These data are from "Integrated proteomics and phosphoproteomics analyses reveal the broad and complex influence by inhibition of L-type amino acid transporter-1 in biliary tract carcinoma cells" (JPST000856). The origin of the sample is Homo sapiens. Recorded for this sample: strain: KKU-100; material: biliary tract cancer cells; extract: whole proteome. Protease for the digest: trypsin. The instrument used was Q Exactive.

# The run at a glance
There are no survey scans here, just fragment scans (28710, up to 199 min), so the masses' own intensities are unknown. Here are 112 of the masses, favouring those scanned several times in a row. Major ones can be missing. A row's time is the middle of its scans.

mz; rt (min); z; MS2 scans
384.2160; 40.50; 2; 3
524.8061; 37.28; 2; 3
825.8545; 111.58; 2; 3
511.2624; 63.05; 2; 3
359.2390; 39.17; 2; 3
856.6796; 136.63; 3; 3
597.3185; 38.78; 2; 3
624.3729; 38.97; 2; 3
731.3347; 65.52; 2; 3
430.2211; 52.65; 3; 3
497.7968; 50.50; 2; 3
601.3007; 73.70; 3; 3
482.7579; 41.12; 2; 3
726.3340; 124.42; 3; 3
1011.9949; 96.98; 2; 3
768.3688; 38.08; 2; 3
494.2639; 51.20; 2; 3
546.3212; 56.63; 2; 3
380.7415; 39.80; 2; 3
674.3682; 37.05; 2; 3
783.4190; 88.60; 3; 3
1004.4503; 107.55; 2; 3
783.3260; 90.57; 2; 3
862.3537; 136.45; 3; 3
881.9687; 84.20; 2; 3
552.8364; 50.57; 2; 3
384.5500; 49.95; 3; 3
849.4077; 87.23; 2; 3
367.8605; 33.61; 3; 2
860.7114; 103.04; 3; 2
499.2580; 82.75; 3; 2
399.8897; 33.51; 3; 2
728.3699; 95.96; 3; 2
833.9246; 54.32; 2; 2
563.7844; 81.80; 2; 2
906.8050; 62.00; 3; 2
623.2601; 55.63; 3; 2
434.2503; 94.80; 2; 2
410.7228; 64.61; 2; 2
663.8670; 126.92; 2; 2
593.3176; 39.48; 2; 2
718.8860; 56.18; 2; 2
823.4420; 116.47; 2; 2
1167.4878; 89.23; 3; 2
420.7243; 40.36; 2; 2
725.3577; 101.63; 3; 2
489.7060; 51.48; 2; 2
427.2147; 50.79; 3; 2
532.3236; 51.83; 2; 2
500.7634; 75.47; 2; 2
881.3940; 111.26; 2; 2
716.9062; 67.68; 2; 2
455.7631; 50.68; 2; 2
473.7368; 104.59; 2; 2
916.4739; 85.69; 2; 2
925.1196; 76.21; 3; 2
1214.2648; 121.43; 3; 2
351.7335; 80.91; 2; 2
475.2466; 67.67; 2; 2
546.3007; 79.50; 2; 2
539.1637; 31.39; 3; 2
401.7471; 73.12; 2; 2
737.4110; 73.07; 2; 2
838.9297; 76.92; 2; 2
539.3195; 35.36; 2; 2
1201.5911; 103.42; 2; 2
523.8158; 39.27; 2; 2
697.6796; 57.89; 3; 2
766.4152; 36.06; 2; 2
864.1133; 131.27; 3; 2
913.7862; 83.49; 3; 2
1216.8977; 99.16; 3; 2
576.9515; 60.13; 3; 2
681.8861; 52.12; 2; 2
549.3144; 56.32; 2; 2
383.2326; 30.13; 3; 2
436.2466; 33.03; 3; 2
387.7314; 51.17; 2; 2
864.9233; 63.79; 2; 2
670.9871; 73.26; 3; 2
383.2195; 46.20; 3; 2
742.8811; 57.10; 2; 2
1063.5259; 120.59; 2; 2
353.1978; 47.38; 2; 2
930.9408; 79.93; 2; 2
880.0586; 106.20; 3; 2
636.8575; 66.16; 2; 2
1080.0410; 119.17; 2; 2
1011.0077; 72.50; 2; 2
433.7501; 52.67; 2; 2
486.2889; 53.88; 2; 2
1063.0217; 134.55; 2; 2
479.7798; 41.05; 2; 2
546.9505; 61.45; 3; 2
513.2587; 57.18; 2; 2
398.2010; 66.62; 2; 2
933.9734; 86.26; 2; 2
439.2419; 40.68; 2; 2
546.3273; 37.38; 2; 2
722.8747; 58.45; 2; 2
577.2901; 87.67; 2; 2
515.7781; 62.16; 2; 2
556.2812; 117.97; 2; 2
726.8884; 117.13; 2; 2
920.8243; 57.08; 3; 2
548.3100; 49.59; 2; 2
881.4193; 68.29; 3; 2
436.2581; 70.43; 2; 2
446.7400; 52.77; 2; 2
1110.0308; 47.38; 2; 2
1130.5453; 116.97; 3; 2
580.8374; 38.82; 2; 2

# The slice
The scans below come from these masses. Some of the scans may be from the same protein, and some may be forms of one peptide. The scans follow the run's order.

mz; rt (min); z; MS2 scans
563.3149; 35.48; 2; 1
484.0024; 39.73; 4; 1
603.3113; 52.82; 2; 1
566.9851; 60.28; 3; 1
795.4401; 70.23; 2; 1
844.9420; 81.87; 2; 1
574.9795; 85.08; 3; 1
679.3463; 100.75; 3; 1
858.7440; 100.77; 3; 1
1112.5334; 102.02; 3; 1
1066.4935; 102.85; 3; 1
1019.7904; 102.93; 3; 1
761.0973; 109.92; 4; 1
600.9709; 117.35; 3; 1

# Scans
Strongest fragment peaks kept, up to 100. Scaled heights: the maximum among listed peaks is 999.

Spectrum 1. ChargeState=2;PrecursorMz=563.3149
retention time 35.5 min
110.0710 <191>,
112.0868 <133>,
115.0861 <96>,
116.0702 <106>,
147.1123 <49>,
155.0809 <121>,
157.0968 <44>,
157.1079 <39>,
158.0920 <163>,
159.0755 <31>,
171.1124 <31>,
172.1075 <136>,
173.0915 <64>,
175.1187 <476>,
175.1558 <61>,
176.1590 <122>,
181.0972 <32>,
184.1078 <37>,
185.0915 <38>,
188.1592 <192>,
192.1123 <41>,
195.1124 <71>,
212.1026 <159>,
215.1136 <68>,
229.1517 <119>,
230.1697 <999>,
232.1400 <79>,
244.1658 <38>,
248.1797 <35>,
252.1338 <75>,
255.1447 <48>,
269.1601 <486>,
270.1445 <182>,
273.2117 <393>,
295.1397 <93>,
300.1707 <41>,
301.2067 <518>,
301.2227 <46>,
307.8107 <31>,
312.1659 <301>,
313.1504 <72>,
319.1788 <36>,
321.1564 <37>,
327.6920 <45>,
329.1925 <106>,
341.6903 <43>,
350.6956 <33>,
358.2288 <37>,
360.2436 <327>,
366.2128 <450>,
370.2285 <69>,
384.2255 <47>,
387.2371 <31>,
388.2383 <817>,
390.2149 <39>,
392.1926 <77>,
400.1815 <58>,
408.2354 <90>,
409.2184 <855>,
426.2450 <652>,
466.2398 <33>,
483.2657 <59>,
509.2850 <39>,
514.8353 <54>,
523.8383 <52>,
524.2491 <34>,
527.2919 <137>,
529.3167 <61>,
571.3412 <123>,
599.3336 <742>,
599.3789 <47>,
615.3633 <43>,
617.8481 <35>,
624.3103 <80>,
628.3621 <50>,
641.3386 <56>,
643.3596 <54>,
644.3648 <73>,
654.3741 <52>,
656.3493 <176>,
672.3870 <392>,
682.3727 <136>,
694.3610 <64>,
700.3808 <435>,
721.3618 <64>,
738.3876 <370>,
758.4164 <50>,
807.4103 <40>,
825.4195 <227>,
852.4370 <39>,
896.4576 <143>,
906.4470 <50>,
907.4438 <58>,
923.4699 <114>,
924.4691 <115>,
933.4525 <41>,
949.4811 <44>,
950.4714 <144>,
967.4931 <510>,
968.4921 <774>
Peak identities: 230.17: tag ion; 409.22: y4-NH3; 388.24: b2; 599.33: b4; 426.25: y4; 301.21: b1; 175.12: y1; 700.38: b5; 273.21: a1; 672.39: a5; 738.39: y7; 360.24: a2; 312.17: y3-NH3; 825.42: y8; 158.09: y1-NH3; 212.10: internal PN; 527.29: y5; 682.37: b5-H2O; 112.09: R-NH3 immonium; 571.34: a4; 155.08: internal PG; 329.19: y3; 295.14: internal PNT-H2O; 408.24: y4-H2O; 624.31: y6-NH3; 232.14: y2; 252.13: internal PPG; 313.15: internal PNT; 195.11: internal PP; 370.23: b2-H2O; 215.11: y2-NH3; 721.36: y7-NH3; 400.18: internal SPNT; 641.34: y6; 255.14: y5-H2O++; 157.10: internal SP-CO; 807.41: y8-H2O; 509.29: y5-H2O; 157.11: y1-H2O; 185.09: internal SP; 184.11: internal PN-CO
Best hit: (+229.16)-ASPNTPPGR [99%]
Source protein: Stalled ribosome sensor GCN1 (GCN1, Q92616)

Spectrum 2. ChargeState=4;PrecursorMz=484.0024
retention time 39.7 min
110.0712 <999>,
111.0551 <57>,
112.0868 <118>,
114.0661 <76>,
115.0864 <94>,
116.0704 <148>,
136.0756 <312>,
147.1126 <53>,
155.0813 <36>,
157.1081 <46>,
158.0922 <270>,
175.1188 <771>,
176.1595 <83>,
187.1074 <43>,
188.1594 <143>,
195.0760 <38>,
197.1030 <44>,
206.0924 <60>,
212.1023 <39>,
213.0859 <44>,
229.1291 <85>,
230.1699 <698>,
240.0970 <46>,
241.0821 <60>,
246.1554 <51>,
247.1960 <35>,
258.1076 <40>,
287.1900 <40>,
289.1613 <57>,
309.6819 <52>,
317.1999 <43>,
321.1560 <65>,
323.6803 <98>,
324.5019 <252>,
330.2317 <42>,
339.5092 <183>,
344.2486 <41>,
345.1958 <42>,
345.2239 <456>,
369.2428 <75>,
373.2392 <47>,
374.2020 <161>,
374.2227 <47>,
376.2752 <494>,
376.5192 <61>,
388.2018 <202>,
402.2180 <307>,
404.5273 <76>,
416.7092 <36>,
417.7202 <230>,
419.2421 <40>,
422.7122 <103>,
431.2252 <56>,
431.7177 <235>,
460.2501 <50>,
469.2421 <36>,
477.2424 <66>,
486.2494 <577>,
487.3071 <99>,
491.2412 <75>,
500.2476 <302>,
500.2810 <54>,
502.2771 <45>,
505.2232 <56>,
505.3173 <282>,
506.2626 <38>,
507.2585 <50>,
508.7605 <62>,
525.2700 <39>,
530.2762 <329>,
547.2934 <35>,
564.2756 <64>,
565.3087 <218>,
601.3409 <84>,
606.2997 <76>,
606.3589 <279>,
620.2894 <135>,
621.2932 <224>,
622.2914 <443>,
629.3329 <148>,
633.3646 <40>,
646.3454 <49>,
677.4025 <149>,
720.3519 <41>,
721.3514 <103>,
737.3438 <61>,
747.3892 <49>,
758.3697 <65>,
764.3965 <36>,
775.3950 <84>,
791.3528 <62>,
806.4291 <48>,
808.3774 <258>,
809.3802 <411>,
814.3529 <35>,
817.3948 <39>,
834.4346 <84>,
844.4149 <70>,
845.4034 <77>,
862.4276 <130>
Peak identities: 110.07: H immonium; 230.17: tag ion; 376.28: y1; 500.25: b6++; 505.32: y2; 606.36: y3; 431.72: b5++; 388.20: b4++; 677.40: y4; 629.33: b3-NH3; 620.29: b8-NH3++; 862.43: b5; 112.09: R-NH3 immonium; 422.71: b5-H2O++; 487.31: y2-H2O; 323.68: b3++; 775.40: b4; 834.43: a5; 845.40: b5-NH3; 491.24: b6-H2O++; 844.41: b5-H2O; 758.37: b4-NH3; 564.28: b7++; 376.52: b7+++; 500.28: b2-NH3
Best hit: (+229.16)-RMEESHQEATEK(+229.16) [99%]
Source protein: Non-structural maintenance of chromosomes element 4 homolog A (NSMCE4A, Q9NXX6)

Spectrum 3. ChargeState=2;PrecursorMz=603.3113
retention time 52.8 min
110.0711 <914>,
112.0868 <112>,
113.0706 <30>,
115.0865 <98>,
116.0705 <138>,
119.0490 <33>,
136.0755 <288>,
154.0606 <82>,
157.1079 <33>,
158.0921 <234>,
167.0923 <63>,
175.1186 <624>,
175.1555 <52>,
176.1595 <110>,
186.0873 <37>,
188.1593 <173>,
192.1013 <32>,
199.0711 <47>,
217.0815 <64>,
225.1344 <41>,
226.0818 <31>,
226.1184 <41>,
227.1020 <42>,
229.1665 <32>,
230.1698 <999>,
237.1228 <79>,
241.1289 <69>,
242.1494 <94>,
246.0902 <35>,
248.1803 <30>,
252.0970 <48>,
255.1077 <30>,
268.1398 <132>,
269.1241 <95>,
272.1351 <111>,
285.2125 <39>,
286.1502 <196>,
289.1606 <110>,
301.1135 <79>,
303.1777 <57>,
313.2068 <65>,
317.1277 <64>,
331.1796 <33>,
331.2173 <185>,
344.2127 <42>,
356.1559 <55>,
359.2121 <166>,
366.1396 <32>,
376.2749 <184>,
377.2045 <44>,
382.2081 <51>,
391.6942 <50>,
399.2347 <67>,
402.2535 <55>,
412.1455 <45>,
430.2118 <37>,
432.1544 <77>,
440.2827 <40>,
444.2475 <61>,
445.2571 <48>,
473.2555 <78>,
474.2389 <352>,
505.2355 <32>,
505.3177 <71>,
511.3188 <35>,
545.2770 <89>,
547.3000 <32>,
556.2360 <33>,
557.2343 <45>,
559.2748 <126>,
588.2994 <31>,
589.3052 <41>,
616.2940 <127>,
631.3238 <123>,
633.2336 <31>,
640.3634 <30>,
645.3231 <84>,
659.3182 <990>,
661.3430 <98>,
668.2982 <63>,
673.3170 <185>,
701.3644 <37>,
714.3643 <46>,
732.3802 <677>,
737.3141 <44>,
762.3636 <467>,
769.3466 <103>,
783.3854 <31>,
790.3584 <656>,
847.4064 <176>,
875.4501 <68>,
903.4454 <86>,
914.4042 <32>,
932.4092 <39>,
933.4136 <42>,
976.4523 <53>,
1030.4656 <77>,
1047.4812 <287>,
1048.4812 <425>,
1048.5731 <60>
Peak identities: 230.17: tag ion; 659.32: b5; 732.38: y7; 790.36: b6; 175.12: y1; 762.36: a6; 474.24: b2; 158.09: y1-NH3; 286.15: y2-NH3; 331.22: a1; 847.41: y8; 359.21: b1; 631.32: a5; 112.09: R-NH3 immonium; 661.34: y6; 545.28: b3; 903.45: b7; 301.11: internal DAGG; 875.45: a7; 399.23: y3-NH3; 317.13: internal AGGM; 303.18: y2; 430.21: internal GMIQ; 186.09: internal AGG; 246.09: internal GGM; 157.11: y1-H2O; 331.18: y6++; 547.30: y4
Best hit: (+229.16)-EDAGGMIQR [99%]
Source protein: Stalled ribosome sensor GCN1 (GCN1, Q92616)

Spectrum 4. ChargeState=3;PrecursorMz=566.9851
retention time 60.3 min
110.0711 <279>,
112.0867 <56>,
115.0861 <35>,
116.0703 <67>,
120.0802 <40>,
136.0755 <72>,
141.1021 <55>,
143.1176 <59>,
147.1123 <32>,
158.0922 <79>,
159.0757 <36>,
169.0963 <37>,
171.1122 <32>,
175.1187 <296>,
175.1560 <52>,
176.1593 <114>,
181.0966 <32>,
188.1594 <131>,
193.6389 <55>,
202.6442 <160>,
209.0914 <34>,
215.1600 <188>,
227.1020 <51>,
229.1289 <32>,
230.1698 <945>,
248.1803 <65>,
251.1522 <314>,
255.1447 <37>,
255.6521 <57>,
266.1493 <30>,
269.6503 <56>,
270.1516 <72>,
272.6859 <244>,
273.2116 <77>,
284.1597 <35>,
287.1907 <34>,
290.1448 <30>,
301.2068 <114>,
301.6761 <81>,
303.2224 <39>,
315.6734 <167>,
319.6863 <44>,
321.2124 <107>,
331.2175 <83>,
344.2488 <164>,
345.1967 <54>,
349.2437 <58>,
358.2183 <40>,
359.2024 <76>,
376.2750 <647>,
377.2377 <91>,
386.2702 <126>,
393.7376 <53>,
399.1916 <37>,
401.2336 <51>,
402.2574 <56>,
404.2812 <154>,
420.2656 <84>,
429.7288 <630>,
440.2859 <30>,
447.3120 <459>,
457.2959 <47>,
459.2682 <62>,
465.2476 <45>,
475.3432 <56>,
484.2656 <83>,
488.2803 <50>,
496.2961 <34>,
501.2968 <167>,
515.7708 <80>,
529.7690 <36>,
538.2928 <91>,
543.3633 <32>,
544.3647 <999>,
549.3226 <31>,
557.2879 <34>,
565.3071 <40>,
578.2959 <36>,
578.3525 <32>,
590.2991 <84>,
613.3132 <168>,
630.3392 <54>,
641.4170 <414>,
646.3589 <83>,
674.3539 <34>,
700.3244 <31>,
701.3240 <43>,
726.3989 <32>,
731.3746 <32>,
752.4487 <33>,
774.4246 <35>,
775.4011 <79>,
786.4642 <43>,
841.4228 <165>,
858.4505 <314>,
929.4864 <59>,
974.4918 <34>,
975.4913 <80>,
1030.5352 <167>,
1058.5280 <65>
Peak identities: 544.36: y3; 230.17: tag ion; 376.28: y1; 429.73: b5++; 447.31: y2; 641.42: y4; 251.15: b2++; 858.45: b5; 272.69: y3++; 613.31: b3-NH3; 1030.54: a7; 501.30: b2; 315.67: b3++; 841.42: b5-NH3; 386.27: b1; 321.21: y4++; 484.27: b2-NH3; 1058.53: b7; 929.49: b6; 112.09: R-NH3 immonium; 141.10: internal PA-CO; 193.64: b1++; 630.34: b3; 227.10: internal EP; 465.25: b6++; 169.10: internal PA; 578.30: b8++; 529.77: b7++; 209.09: internal EP-H2O; 752.45: y5-H2O; 726.40: b4-NH3; 266.15: internal PPA
Best hit: (+229.16)-RN(+0.98)EIDAEPPAK(+229.16) [99%]
Source protein: Ribosome biogenesis protein BRX1 homolog (BRIX1, Q8TDN6)

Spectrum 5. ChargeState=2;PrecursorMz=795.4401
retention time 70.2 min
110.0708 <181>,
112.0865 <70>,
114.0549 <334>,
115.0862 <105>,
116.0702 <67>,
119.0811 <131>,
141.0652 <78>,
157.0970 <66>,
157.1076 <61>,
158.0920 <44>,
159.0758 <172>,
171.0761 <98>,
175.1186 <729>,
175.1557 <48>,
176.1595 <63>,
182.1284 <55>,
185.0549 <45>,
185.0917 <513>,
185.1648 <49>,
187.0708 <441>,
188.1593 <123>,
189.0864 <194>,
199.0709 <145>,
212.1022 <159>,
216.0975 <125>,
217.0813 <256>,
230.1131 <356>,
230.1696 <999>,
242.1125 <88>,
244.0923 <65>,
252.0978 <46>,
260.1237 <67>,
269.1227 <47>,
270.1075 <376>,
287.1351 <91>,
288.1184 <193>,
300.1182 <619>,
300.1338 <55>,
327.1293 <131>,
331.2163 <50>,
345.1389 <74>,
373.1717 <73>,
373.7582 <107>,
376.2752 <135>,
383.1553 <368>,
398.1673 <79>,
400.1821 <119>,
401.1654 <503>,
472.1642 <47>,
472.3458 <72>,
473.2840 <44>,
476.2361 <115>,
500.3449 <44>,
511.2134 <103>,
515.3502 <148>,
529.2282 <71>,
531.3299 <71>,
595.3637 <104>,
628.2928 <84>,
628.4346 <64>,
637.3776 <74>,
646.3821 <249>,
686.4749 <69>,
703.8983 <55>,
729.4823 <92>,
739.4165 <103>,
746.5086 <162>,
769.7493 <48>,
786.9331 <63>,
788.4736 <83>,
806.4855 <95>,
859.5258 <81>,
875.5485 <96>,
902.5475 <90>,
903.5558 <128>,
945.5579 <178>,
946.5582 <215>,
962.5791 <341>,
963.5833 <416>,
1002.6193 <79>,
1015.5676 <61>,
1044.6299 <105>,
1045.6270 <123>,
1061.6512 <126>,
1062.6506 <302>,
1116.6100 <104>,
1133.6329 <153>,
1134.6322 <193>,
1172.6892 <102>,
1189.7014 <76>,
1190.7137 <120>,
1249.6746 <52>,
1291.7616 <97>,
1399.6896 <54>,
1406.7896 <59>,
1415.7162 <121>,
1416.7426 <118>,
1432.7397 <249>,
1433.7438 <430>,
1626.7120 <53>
Peak identities: 230.17: tag ion; 175.12: y1; 300.12: b3; 185.09: b2; 401.17: b4; 963.58: y6 M+1; 270.11: internal ADT-H2O; 383.16: b4-H2O; 962.58: y6; 114.05: b1; 288.12: internal ADT; 945.56: y6-NH3; 746.51: y4; 515.35: y2-NH3; 327.13: internal DTQ-H2O; 1061.65: y7; 1045.63: y7-NH3 M+1; 1044.63: y7-NH3; 595.36: y8++; 511.21: b5-H2O; 1172.69: y8-NH3; 875.55: y5; 729.48: y4-NH3; 628.29: b6; 1189.70: y8; 345.14: internal DTQ; 373.17: a4; 531.33: y7++; 529.23: b5; 112.09: R-NH3 immonium; 157.10: a2; 628.43: y3-NH3; 157.11: y1-H2O; 473.28: y6-NH3++; 158.09: y1-NH3
Best hit: (+42.01)-AADTQVSETLK(+229.16)R [99%]
Source protein: Stalled ribosome sensor GCN1 (GCN1, Q92616)

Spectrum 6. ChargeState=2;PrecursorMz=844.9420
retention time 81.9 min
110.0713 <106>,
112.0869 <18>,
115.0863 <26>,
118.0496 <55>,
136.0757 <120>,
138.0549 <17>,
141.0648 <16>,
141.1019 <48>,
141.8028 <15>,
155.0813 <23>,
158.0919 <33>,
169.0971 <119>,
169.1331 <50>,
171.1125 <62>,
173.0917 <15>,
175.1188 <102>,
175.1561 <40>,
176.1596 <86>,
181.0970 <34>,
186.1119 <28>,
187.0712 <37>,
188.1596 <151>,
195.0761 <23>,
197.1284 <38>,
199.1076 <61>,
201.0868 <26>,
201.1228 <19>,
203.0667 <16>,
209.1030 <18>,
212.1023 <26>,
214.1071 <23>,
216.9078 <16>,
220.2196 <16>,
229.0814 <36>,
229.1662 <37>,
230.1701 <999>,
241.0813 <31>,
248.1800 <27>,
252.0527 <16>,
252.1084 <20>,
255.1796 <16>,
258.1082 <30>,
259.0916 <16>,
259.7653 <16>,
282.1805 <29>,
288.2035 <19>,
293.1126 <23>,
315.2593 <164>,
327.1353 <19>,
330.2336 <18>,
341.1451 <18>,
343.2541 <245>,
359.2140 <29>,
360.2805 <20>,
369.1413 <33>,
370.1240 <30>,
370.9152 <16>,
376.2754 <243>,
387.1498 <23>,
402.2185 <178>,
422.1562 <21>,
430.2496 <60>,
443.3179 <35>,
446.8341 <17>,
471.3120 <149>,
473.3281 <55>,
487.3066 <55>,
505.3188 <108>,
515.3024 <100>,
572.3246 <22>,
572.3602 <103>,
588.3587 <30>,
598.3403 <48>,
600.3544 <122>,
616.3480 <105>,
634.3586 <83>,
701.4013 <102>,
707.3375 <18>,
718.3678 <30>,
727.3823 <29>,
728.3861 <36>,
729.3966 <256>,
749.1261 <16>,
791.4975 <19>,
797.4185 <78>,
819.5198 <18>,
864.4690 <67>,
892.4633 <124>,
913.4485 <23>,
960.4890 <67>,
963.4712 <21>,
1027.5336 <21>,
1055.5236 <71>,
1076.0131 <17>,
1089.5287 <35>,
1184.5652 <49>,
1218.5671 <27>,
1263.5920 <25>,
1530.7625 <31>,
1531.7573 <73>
Peak identities: 230.17: tag ion; 729.40: b4; 343.25: b1; 376.28: y1; 315.26: a1; 471.31: b2; 892.46: b5; 600.35: b3; 136.08: Y immonium; 505.32: y2; 616.35: y3-H2O; 572.36: a3; 701.40: a4; 634.36: y3; 797.42: y4; 1055.52: b6; 960.49: y5; 864.47: a5; 487.31: y2-H2O; 1184.57: b7; 443.32: a2; 1089.53: y6; 369.14: internal QEE-H2O; 1218.57: y7; 387.15: internal QEE; 422.16: internal EEY; 1027.53: a6
Best hit: (+229.16)-LQEEYYEEK(+229.16) [99%]
Source protein: B-cell CLL/lymphoma 9-like protein (BCL9L, Q86UU0)

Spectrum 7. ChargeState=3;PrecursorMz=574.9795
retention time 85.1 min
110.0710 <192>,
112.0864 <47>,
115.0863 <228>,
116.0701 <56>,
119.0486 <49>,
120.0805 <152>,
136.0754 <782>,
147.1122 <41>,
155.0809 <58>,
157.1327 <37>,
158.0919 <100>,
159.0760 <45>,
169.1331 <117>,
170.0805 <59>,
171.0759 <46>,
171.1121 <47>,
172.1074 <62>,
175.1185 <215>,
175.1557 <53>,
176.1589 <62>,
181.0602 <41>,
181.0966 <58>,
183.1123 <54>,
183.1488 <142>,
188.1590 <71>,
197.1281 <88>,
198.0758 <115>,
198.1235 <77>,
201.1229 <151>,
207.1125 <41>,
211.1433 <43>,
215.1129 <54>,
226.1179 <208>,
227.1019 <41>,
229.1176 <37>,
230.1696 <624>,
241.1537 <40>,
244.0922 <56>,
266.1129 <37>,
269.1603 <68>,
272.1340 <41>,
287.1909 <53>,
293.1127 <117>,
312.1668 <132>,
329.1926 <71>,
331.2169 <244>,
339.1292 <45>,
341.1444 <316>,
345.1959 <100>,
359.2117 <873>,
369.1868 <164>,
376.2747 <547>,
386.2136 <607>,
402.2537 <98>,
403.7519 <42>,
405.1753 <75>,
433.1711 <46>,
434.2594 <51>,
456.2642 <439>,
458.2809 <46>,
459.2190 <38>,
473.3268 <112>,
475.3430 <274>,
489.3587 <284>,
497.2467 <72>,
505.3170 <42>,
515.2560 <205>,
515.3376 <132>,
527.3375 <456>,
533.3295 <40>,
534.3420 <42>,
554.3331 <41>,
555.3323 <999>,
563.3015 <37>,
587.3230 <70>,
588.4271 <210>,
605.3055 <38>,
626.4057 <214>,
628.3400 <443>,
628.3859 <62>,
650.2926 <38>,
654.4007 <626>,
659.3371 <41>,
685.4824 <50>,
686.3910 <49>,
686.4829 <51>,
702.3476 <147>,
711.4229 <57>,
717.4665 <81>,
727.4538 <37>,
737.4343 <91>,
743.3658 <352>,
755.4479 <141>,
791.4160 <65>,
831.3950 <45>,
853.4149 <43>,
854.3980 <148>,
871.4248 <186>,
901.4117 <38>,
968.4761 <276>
Peak identities: 555.33: b3; 359.21: b1; 654.40: b4; 230.17: tag ion; 386.21: y4; 527.34: a3; 628.34: y6; 456.26: b2; 743.37: y7; 341.14: internal PQD; 968.48: y9; 331.22: a1; 175.12: y1; 626.41: a4; 226.12: internal PQ; 515.26: y5; 871.42: y8; 369.19: y4-NH3; 201.12: internal VT; 854.40: y8-NH3; 755.45: b5; 312.17: y3-NH3; 169.13: internal PV-CO; 158.09: y1-NH3; 737.43: b5-H2O; 197.13: internal PV; 198.12: internal PQ-CO; 497.25: y5-H2O; 329.19: y3; 155.08: internal GP; 244.09: internal QD; 215.11: y2-NH3; 183.11: internal VT-H2O; 112.09: R-NH3 immonium; 853.41: y8-H2O; 229.12: internal DL; 727.45: a5
Best hit: (+229.16)-EPVVTPQDLEGPGR [99%]
Source protein: Microtubule-associated protein 1S (MAP1S, Q66K74)

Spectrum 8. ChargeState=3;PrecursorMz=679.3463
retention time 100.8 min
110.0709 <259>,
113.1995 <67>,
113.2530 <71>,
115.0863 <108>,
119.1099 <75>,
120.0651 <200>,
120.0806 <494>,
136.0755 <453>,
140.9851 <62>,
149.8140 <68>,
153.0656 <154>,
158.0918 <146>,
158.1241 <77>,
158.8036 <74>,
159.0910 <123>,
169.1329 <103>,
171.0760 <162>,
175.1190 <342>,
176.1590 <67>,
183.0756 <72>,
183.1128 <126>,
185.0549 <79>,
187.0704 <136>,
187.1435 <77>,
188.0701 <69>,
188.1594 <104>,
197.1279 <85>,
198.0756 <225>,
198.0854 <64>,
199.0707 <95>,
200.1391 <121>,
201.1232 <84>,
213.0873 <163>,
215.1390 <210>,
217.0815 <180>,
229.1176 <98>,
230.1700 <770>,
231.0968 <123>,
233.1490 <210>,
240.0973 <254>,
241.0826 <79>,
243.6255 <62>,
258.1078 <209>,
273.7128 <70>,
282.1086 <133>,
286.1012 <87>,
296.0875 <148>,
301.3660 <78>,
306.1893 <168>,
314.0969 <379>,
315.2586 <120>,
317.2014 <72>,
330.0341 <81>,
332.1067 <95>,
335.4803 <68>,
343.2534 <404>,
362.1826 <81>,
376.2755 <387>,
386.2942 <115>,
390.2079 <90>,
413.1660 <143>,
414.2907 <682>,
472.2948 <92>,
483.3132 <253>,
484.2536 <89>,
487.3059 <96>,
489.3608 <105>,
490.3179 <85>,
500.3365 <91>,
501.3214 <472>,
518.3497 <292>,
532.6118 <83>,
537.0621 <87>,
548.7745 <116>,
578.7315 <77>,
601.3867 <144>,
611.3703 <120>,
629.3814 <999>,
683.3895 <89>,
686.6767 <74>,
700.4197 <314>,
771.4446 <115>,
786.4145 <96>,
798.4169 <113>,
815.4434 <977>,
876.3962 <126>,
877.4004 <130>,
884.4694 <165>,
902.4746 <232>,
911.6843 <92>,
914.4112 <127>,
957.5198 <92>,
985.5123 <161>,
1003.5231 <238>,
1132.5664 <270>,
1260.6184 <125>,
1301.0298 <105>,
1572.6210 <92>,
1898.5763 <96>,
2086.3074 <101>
Peak identities: 629.38: b4; 815.44: b6; 230.17: tag ion; 414.29: b2; 501.32: b3; 343.25: b1; 314.10: internal DDT-H2O; 700.42: b5; 1132.57: b9; 483.31: b3-H2O; 1003.52: b8; 902.47: b7; 233.15: y2; 215.14: y2-H2O; 120.07: y1; 884.47: b7-H2O; 985.51: b8-H2O; 601.39: a4; 1260.62: b10; 315.26: a1; 611.37: b4-H2O; 386.29: a2; 798.42: b6-NH3; 332.11: internal DDT; 683.39: b5-NH3
Best hit: (+229.16)-LASQADSTEQVDDTILT [99%]
Source protein: Stalled ribosome sensor GCN1 (GCN1, Q92616)

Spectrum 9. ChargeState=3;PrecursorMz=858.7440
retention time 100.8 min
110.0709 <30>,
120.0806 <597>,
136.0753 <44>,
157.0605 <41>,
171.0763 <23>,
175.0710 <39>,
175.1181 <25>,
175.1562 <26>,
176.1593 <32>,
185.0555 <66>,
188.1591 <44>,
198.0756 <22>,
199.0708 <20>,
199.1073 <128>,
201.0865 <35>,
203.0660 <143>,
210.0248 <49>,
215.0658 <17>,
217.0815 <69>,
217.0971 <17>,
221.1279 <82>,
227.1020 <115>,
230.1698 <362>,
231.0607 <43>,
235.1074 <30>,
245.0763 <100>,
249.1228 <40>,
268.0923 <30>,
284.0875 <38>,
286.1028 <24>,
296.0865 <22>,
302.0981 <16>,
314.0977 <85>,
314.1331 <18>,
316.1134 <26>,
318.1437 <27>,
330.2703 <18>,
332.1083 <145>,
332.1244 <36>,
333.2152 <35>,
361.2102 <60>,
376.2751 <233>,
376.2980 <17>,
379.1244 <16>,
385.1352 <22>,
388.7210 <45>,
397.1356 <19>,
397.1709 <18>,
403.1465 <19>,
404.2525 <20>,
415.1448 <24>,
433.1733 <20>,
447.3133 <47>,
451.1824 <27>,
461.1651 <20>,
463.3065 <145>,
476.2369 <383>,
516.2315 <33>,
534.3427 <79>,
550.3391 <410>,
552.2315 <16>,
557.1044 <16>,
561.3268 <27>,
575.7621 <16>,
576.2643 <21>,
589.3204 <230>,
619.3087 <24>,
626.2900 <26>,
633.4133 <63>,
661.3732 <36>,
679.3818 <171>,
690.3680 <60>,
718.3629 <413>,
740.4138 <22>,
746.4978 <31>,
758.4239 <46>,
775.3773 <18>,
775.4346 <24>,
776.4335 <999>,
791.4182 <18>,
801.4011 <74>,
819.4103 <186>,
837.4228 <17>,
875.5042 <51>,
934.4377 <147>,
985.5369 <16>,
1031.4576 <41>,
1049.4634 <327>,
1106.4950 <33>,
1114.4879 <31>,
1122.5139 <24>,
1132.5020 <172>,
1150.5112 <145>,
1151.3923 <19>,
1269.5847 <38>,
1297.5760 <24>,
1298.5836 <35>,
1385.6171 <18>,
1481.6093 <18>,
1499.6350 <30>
Peak identities: 776.43: y5; 120.08: F immonium; 718.36: b4; 550.34: y3; 476.24: b2; 230.17: tag ion; 1049.46: b7; 376.28: y1; 589.32: b3; 819.41: b5; 1132.50: b8-H2O; 679.38: y4; 934.44: b6; 1150.51: b8; 463.31: y2; 332.11: internal TN(+0.98)D; 203.07: internal SD; 199.11: internal PE-CO; 227.10: internal PE; 245.08: internal DE; 314.10: internal TN(+0.98)D-H2O; 221.13: internal TF-CO; 801.40: b5-H2O; 217.08: internal TN(+0.98); 185.06: internal SD-H2O; 361.21: b1; 690.37: a4; 875.50: y6; 758.42: y5-H2O; 388.72: y5++; 231.06: internal N(+0.98)D; 157.06: internal SS-H2O; 1031.46: b7-H2O; 249.12: internal TF; 175.07: internal SS; 1269.58: a9; 661.37: y4-H2O; 333.22: a1; 201.09: internal EA; 1298.58: b9 M+1; 235.11: internal FS; 1499.64: b11; 561.33: a3; 451.18: internal DTFS; 316.11: internal DEA; 1122.51: a8; 1297.58: b9; 199.07: internal TN(+0.98)-H2O; 403.15: internal SDEA; 314.13: internal PES; 791.42: a5; 217.10: internal FS-H2O
Best hit: (+229.16)-MDIETN(+0.98)DTFSDEAVPESSK(+229.16) [99%]
Source protein: Nibrin (NBN, O60934)

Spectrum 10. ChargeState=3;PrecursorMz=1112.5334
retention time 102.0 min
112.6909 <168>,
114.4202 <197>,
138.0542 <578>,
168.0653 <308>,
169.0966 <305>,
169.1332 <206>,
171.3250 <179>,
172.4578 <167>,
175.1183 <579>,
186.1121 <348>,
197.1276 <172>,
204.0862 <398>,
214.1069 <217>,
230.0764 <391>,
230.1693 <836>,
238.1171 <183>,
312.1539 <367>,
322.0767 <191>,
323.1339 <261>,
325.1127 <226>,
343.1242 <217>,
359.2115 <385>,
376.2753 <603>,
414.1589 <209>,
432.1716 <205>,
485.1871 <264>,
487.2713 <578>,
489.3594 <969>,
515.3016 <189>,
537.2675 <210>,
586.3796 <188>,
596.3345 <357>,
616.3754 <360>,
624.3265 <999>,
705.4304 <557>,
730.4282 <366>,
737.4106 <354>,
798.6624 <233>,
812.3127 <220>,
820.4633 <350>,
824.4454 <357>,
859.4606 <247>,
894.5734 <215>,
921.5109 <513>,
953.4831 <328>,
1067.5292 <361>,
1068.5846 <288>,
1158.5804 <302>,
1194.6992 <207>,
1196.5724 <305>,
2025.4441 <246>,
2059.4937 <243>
Peak identities: 624.33: b3; 489.36: y2; 230.17: tag ion; 376.28: y1; 487.27: b2; 705.43: y4; 921.51: y6; 230.08: internal N(+0.98)N; 359.21: b1; 312.15: internal PVD; 1067.53: b7; 824.45: b5; 596.33: a3; 737.41: b4; 820.46: y5; 953.48: b6; 1196.57: b8; 1068.58: y7; 169.13: internal PV-CO; 586.38: y3-H2O; 197.13: internal PV
Best hit: (+229.16)-EQHLSENEPVDTN(+0.98)SDN(+0.98)NLFTDTDLK(+229.16) [25%] / (+229.16)-EQHLSENEPVDTNSDN(+0.98)N(+0.98)LFTDTDLK(+229.16) [20%] / (+229.16)-EQHLSENEPVDTN(+0.98)SDNN(+0.98)LFTDTDLK(+229.16) [20%] / (+229.16)-EQHLSENEPVDTNSDN(+0.98)NLFTDTDLK(+229.16) isolated at M+1 [10%]
Source protein: Nibrin (NBN, O60934), if the peptide is right

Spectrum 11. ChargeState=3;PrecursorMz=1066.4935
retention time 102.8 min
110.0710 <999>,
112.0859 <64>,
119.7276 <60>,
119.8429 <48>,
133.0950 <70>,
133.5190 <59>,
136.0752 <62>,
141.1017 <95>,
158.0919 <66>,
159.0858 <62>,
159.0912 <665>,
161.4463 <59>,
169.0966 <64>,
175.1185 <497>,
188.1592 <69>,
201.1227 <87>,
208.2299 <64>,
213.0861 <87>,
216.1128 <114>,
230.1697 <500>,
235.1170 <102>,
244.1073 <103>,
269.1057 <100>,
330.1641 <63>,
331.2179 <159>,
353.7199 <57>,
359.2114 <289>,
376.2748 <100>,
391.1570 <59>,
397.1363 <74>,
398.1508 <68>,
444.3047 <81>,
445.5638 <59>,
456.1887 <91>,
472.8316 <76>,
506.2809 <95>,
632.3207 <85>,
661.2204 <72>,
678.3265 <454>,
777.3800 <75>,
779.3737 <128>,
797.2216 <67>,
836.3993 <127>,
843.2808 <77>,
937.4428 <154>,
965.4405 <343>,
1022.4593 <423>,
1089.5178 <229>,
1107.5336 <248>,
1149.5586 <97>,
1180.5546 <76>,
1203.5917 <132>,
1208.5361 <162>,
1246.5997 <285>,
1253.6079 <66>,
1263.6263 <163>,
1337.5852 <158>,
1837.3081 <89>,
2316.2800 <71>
Peak identities: 110.07: H immonium; 159.09: W immonium; 230.17: tag ion; 175.12: y1; 678.33: b4; 1022.46: b8; 965.44: b7; 359.21: b1; 1246.60: y10-NH3; 1263.63: y10; 1208.54: b9; 331.22: y2; 1337.59: b10; 937.44: a7; 779.37: b5; 836.40: b6; 216.11: internal GW-CO; 244.11: internal GW; 235.12: internal HP; 269.11: internal MH; 1149.56: y9-NH3; 506.28: b2; 141.10: internal PA-CO; 201.12: internal TV; 632.32: y10++; 444.30: y3; 398.15: internal EMH; 158.09: y1-NH3; 169.10: internal PA; 112.09: R-NH3 immonium; 330.16: internal ETV; 136.08: Y immonium
Best hit: (+229.16)-EFGDTGEGWETVEMHPAYTEEELRR [99%]
Source protein: Nucleobindin-1 (NUCB1, Q02818)

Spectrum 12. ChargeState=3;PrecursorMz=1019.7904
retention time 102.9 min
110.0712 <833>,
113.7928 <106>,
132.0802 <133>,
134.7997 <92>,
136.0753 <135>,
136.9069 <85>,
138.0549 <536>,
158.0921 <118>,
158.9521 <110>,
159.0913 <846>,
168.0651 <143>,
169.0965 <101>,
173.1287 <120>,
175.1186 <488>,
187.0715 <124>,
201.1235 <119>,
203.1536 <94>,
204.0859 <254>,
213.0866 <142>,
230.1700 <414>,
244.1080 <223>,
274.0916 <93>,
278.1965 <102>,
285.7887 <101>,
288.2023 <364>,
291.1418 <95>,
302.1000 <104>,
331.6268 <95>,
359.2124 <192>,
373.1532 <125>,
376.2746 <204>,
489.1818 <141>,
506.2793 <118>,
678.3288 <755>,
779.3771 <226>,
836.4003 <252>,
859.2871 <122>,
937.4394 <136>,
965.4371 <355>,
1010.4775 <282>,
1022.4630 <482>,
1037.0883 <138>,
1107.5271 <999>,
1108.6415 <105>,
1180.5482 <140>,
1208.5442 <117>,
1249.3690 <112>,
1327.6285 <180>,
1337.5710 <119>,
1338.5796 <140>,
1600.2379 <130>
Relative to scan 11, this peptide measures about 140.11 Da lighter. Shared peaks include that scan's b4, b5, b6, b7, b8, b9, b10 and y1.
Peak identities: 1107.53: y9; 159.09: W immonium; 110.07: H immonium; 678.33: b4; 175.12: y1; 1022.46: b8; 230.17: tag ion; 288.20: y2; 965.44: b7; 1010.48: y8; 836.40: b6; 779.38: b5; 244.11: internal GW; 359.21: b1; 1327.63: y11-CH4SO; 489.18: internal TEEE; 1180.55: a9; 1338.58: b10 M+1; 937.44: a7; 136.08: Y immonium; 373.15: internal EGW; 187.07: internal GE; 173.13: internal TV-CO; 201.12: internal TV; 1337.57: b10; 158.09: y1-NH3; 506.28: b2; 1208.54: b9; 169.10: internal PA
Best hit: (+229.16)-EFGDTGEGWETVEM(+15.99)HPAYTEEELR [99%]
Source protein: Nucleobindin-1 (NUCB1, Q02818)

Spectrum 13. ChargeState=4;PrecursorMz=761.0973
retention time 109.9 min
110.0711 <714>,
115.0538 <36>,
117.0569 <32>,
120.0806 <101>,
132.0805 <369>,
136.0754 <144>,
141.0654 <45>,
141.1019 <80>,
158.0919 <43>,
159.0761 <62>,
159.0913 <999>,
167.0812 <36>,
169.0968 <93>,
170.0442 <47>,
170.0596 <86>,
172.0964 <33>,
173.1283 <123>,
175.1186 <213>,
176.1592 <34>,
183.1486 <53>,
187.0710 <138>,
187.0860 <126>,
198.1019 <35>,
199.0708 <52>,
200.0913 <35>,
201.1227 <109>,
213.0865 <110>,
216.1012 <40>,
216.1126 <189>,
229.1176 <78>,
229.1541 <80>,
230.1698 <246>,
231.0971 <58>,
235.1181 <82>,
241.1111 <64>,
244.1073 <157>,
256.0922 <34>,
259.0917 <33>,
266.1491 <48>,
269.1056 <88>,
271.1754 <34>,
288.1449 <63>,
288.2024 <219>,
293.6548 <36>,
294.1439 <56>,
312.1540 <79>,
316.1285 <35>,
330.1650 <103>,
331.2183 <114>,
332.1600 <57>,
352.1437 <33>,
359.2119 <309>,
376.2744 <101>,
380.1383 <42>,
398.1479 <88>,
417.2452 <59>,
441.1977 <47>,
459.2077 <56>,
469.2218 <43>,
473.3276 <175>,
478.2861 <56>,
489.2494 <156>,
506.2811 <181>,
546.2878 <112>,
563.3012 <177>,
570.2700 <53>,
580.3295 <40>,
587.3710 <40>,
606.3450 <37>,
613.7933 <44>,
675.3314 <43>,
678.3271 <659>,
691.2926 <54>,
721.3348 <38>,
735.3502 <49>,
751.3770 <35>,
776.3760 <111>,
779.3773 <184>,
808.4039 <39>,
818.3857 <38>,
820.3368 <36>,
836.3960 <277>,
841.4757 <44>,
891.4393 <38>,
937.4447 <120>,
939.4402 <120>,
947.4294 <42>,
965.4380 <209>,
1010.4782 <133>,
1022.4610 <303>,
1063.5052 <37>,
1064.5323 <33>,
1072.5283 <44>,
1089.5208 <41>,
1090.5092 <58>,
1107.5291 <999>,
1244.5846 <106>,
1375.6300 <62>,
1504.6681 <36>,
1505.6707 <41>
Compared with scan 12, this peptide measures about 15.99 Da lighter. Recurring here: that scan's b5, b6, b7, b8, y1, y2, y8 and y9.
Peak identities: 1107.53: y9; 159.09: W immonium; 110.07: H immonium; 678.33: b4; 359.21: b1; 1022.46: b8; 836.40: b6; 230.17: tag ion; 288.20: y2; 175.12: y1; 965.44: b7; 216.11: internal GW-CO; 779.38: b5; 506.28: b2; 563.30: b3; 244.11: internal GW; 136.08: Y immonium; 187.07: internal GE; 1010.48: y8; 173.13: internal TV-CO; 939.44: y7; 937.44: a7; 331.22: a1; 546.29: y4; 776.38: y6; 213.09: internal ET-H2O; 201.12: internal TV; 1244.58: y10; 330.17: internal ETV; 120.08: F immonium; 169.10: internal PA; 269.11: internal MH; 398.15: internal EMH; 235.12: internal HP; 141.10: internal PA-CO; 312.15: internal ETV-H2O; 229.12: internal VE; 241.11: internal MH-CO; 159.08: internal TG; 1375.63: y11; 417.25: y3; 231.10: internal ET; 1090.51: y9-NH3; 332.16: internal PAY; 459.21: internal ETVE; 478.29: a2; 691.29: internal PAYTEE; 141.07: internal TG-H2O; 613.79: y10-H2O++; 675.33: y5; 158.09: y1-NH3; 469.22: internal HPAY; 947.43: b7-H2O; 380.14: internal EMH-H2O; 1505.67: y12 M+1; 1089.52: y9-H2O; 808.40: a6; 818.39: b6-H2O; 1504.67: y12; 751.38: a5; 316.13: internal WE; 271.18: y2-NH3; 259.09: internal EE
Best hit: (+229.16)-EFGDTGEGWETVEMHPAYTEEELR [99%]
Source protein: Nucleobindin-1 (NUCB1, Q02818)

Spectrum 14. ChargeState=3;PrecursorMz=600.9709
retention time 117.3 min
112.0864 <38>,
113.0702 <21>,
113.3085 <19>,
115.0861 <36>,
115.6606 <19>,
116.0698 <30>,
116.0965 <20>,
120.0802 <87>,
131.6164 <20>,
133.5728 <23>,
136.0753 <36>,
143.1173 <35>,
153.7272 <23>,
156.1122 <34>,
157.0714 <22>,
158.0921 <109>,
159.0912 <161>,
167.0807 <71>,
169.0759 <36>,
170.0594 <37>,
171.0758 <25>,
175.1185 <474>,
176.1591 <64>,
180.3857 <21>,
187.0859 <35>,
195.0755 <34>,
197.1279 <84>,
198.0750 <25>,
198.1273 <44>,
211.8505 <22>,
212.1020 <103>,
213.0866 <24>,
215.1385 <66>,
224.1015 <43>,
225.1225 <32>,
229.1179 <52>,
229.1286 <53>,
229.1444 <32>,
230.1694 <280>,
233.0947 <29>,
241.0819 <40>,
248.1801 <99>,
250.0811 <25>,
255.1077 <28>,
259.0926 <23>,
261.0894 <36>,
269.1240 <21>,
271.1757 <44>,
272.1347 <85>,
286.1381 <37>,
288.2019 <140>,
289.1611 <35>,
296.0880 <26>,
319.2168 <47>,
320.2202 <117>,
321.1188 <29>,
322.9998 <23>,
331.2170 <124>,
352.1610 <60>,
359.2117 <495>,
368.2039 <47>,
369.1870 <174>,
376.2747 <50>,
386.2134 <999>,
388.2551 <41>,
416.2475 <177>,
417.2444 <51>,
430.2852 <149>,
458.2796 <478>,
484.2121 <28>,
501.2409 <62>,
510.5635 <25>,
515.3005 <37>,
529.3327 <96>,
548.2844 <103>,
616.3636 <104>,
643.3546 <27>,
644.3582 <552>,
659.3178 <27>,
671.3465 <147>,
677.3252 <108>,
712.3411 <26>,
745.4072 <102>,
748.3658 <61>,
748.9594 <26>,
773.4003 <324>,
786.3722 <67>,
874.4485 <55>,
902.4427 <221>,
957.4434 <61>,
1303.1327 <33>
Peak identities: 386.21: y3; 644.36: b3; 359.21: b1; 458.28: b2; 175.12: y1; 773.40: b4; 230.17: tag ion; 902.44: b5; 369.19: y3-NH3; 159.09: W immonium; 430.29: a2; 671.35: y6; 331.22: a1; 158.09: y1-NH3; 616.36: a3; 212.10: internal PN; 745.41: a4; 272.13: y2-NH3; 786.37: y7; 501.24: y4; 874.45: a5; 229.12: internal LD; 368.20: y3-H2O; 241.08: internal EE-H2O; 112.09: R-NH3 immonium; 286.14: internal LDG; 289.16: y2; 484.21: y4-NH3; 213.09: internal DP; 259.09: internal EE
Best hit: (+229.16)-EVWEELDGLDPNR [99%]
Source protein: Nucleobindin-1 (NUCB1, Q02818)

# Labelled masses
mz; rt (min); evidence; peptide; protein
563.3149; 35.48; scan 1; (+229.16)-ASPNTPPGR; GCN1
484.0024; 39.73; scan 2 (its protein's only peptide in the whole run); (+229.16)-RMEESHQEATEK(+229.16); NSMCE4A (rests on one peptide)
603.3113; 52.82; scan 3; (+229.16)-EDAGGMIQR; GCN1
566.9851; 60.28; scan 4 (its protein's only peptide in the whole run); (+229.16)-RN(+0.98)EIDAEPPAK(+229.16); BRIX1 (rests on one peptide)
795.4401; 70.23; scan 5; (+42.01)-AADTQVSETLK(+229.16)R; GCN1
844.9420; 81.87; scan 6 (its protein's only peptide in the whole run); (+229.16)-LQEEYYEEK(+229.16); BCL9L (rests on one peptide)
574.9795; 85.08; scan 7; (+229.16)-EPVVTPQDLEGPGR; MAP1S
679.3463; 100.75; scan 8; (+229.16)-LASQADSTEQVDDTILT; GCN1
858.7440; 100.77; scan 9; (+229.16)-MDIETN(+0.98)DTFSDEAVPESSK(+229.16); NBN
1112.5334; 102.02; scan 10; (+229.16)-EQHLSENEPVDTN(+0.98)SDN(+0.98)NLFTDTDLK(+229.16) (only a guess); NBN, if the peptide is right
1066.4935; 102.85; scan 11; (+229.16)-EFGDTGEGWETVEMHPAYTEEELRR; NUCB1
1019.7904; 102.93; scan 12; (+229.16)-EFGDTGEGWETVEM(+15.99)HPAYTEEELR; NUCB1
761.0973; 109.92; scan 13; (+229.16)-EFGDTGEGWETVEMHPAYTEEELR; NUCB1
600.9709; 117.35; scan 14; (+229.16)-EVWEELDGLDPNR; NUCB1

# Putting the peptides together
- Scans 1, 3, 5 and 8: 4 peptides of Stalled ribosome sensor GCN1 (GCN1, Q92616). These scans cover residues 2-13, 1018-1026, 1372-1380 and 2655-2671 of its 2671 residues.
- Scans 11, 12, 13 and 14: 3 peptides of Nucleobindin-1 (NUCB1, Q02818). These scans cover residues 230-242 and 325-349 of its 461 residues.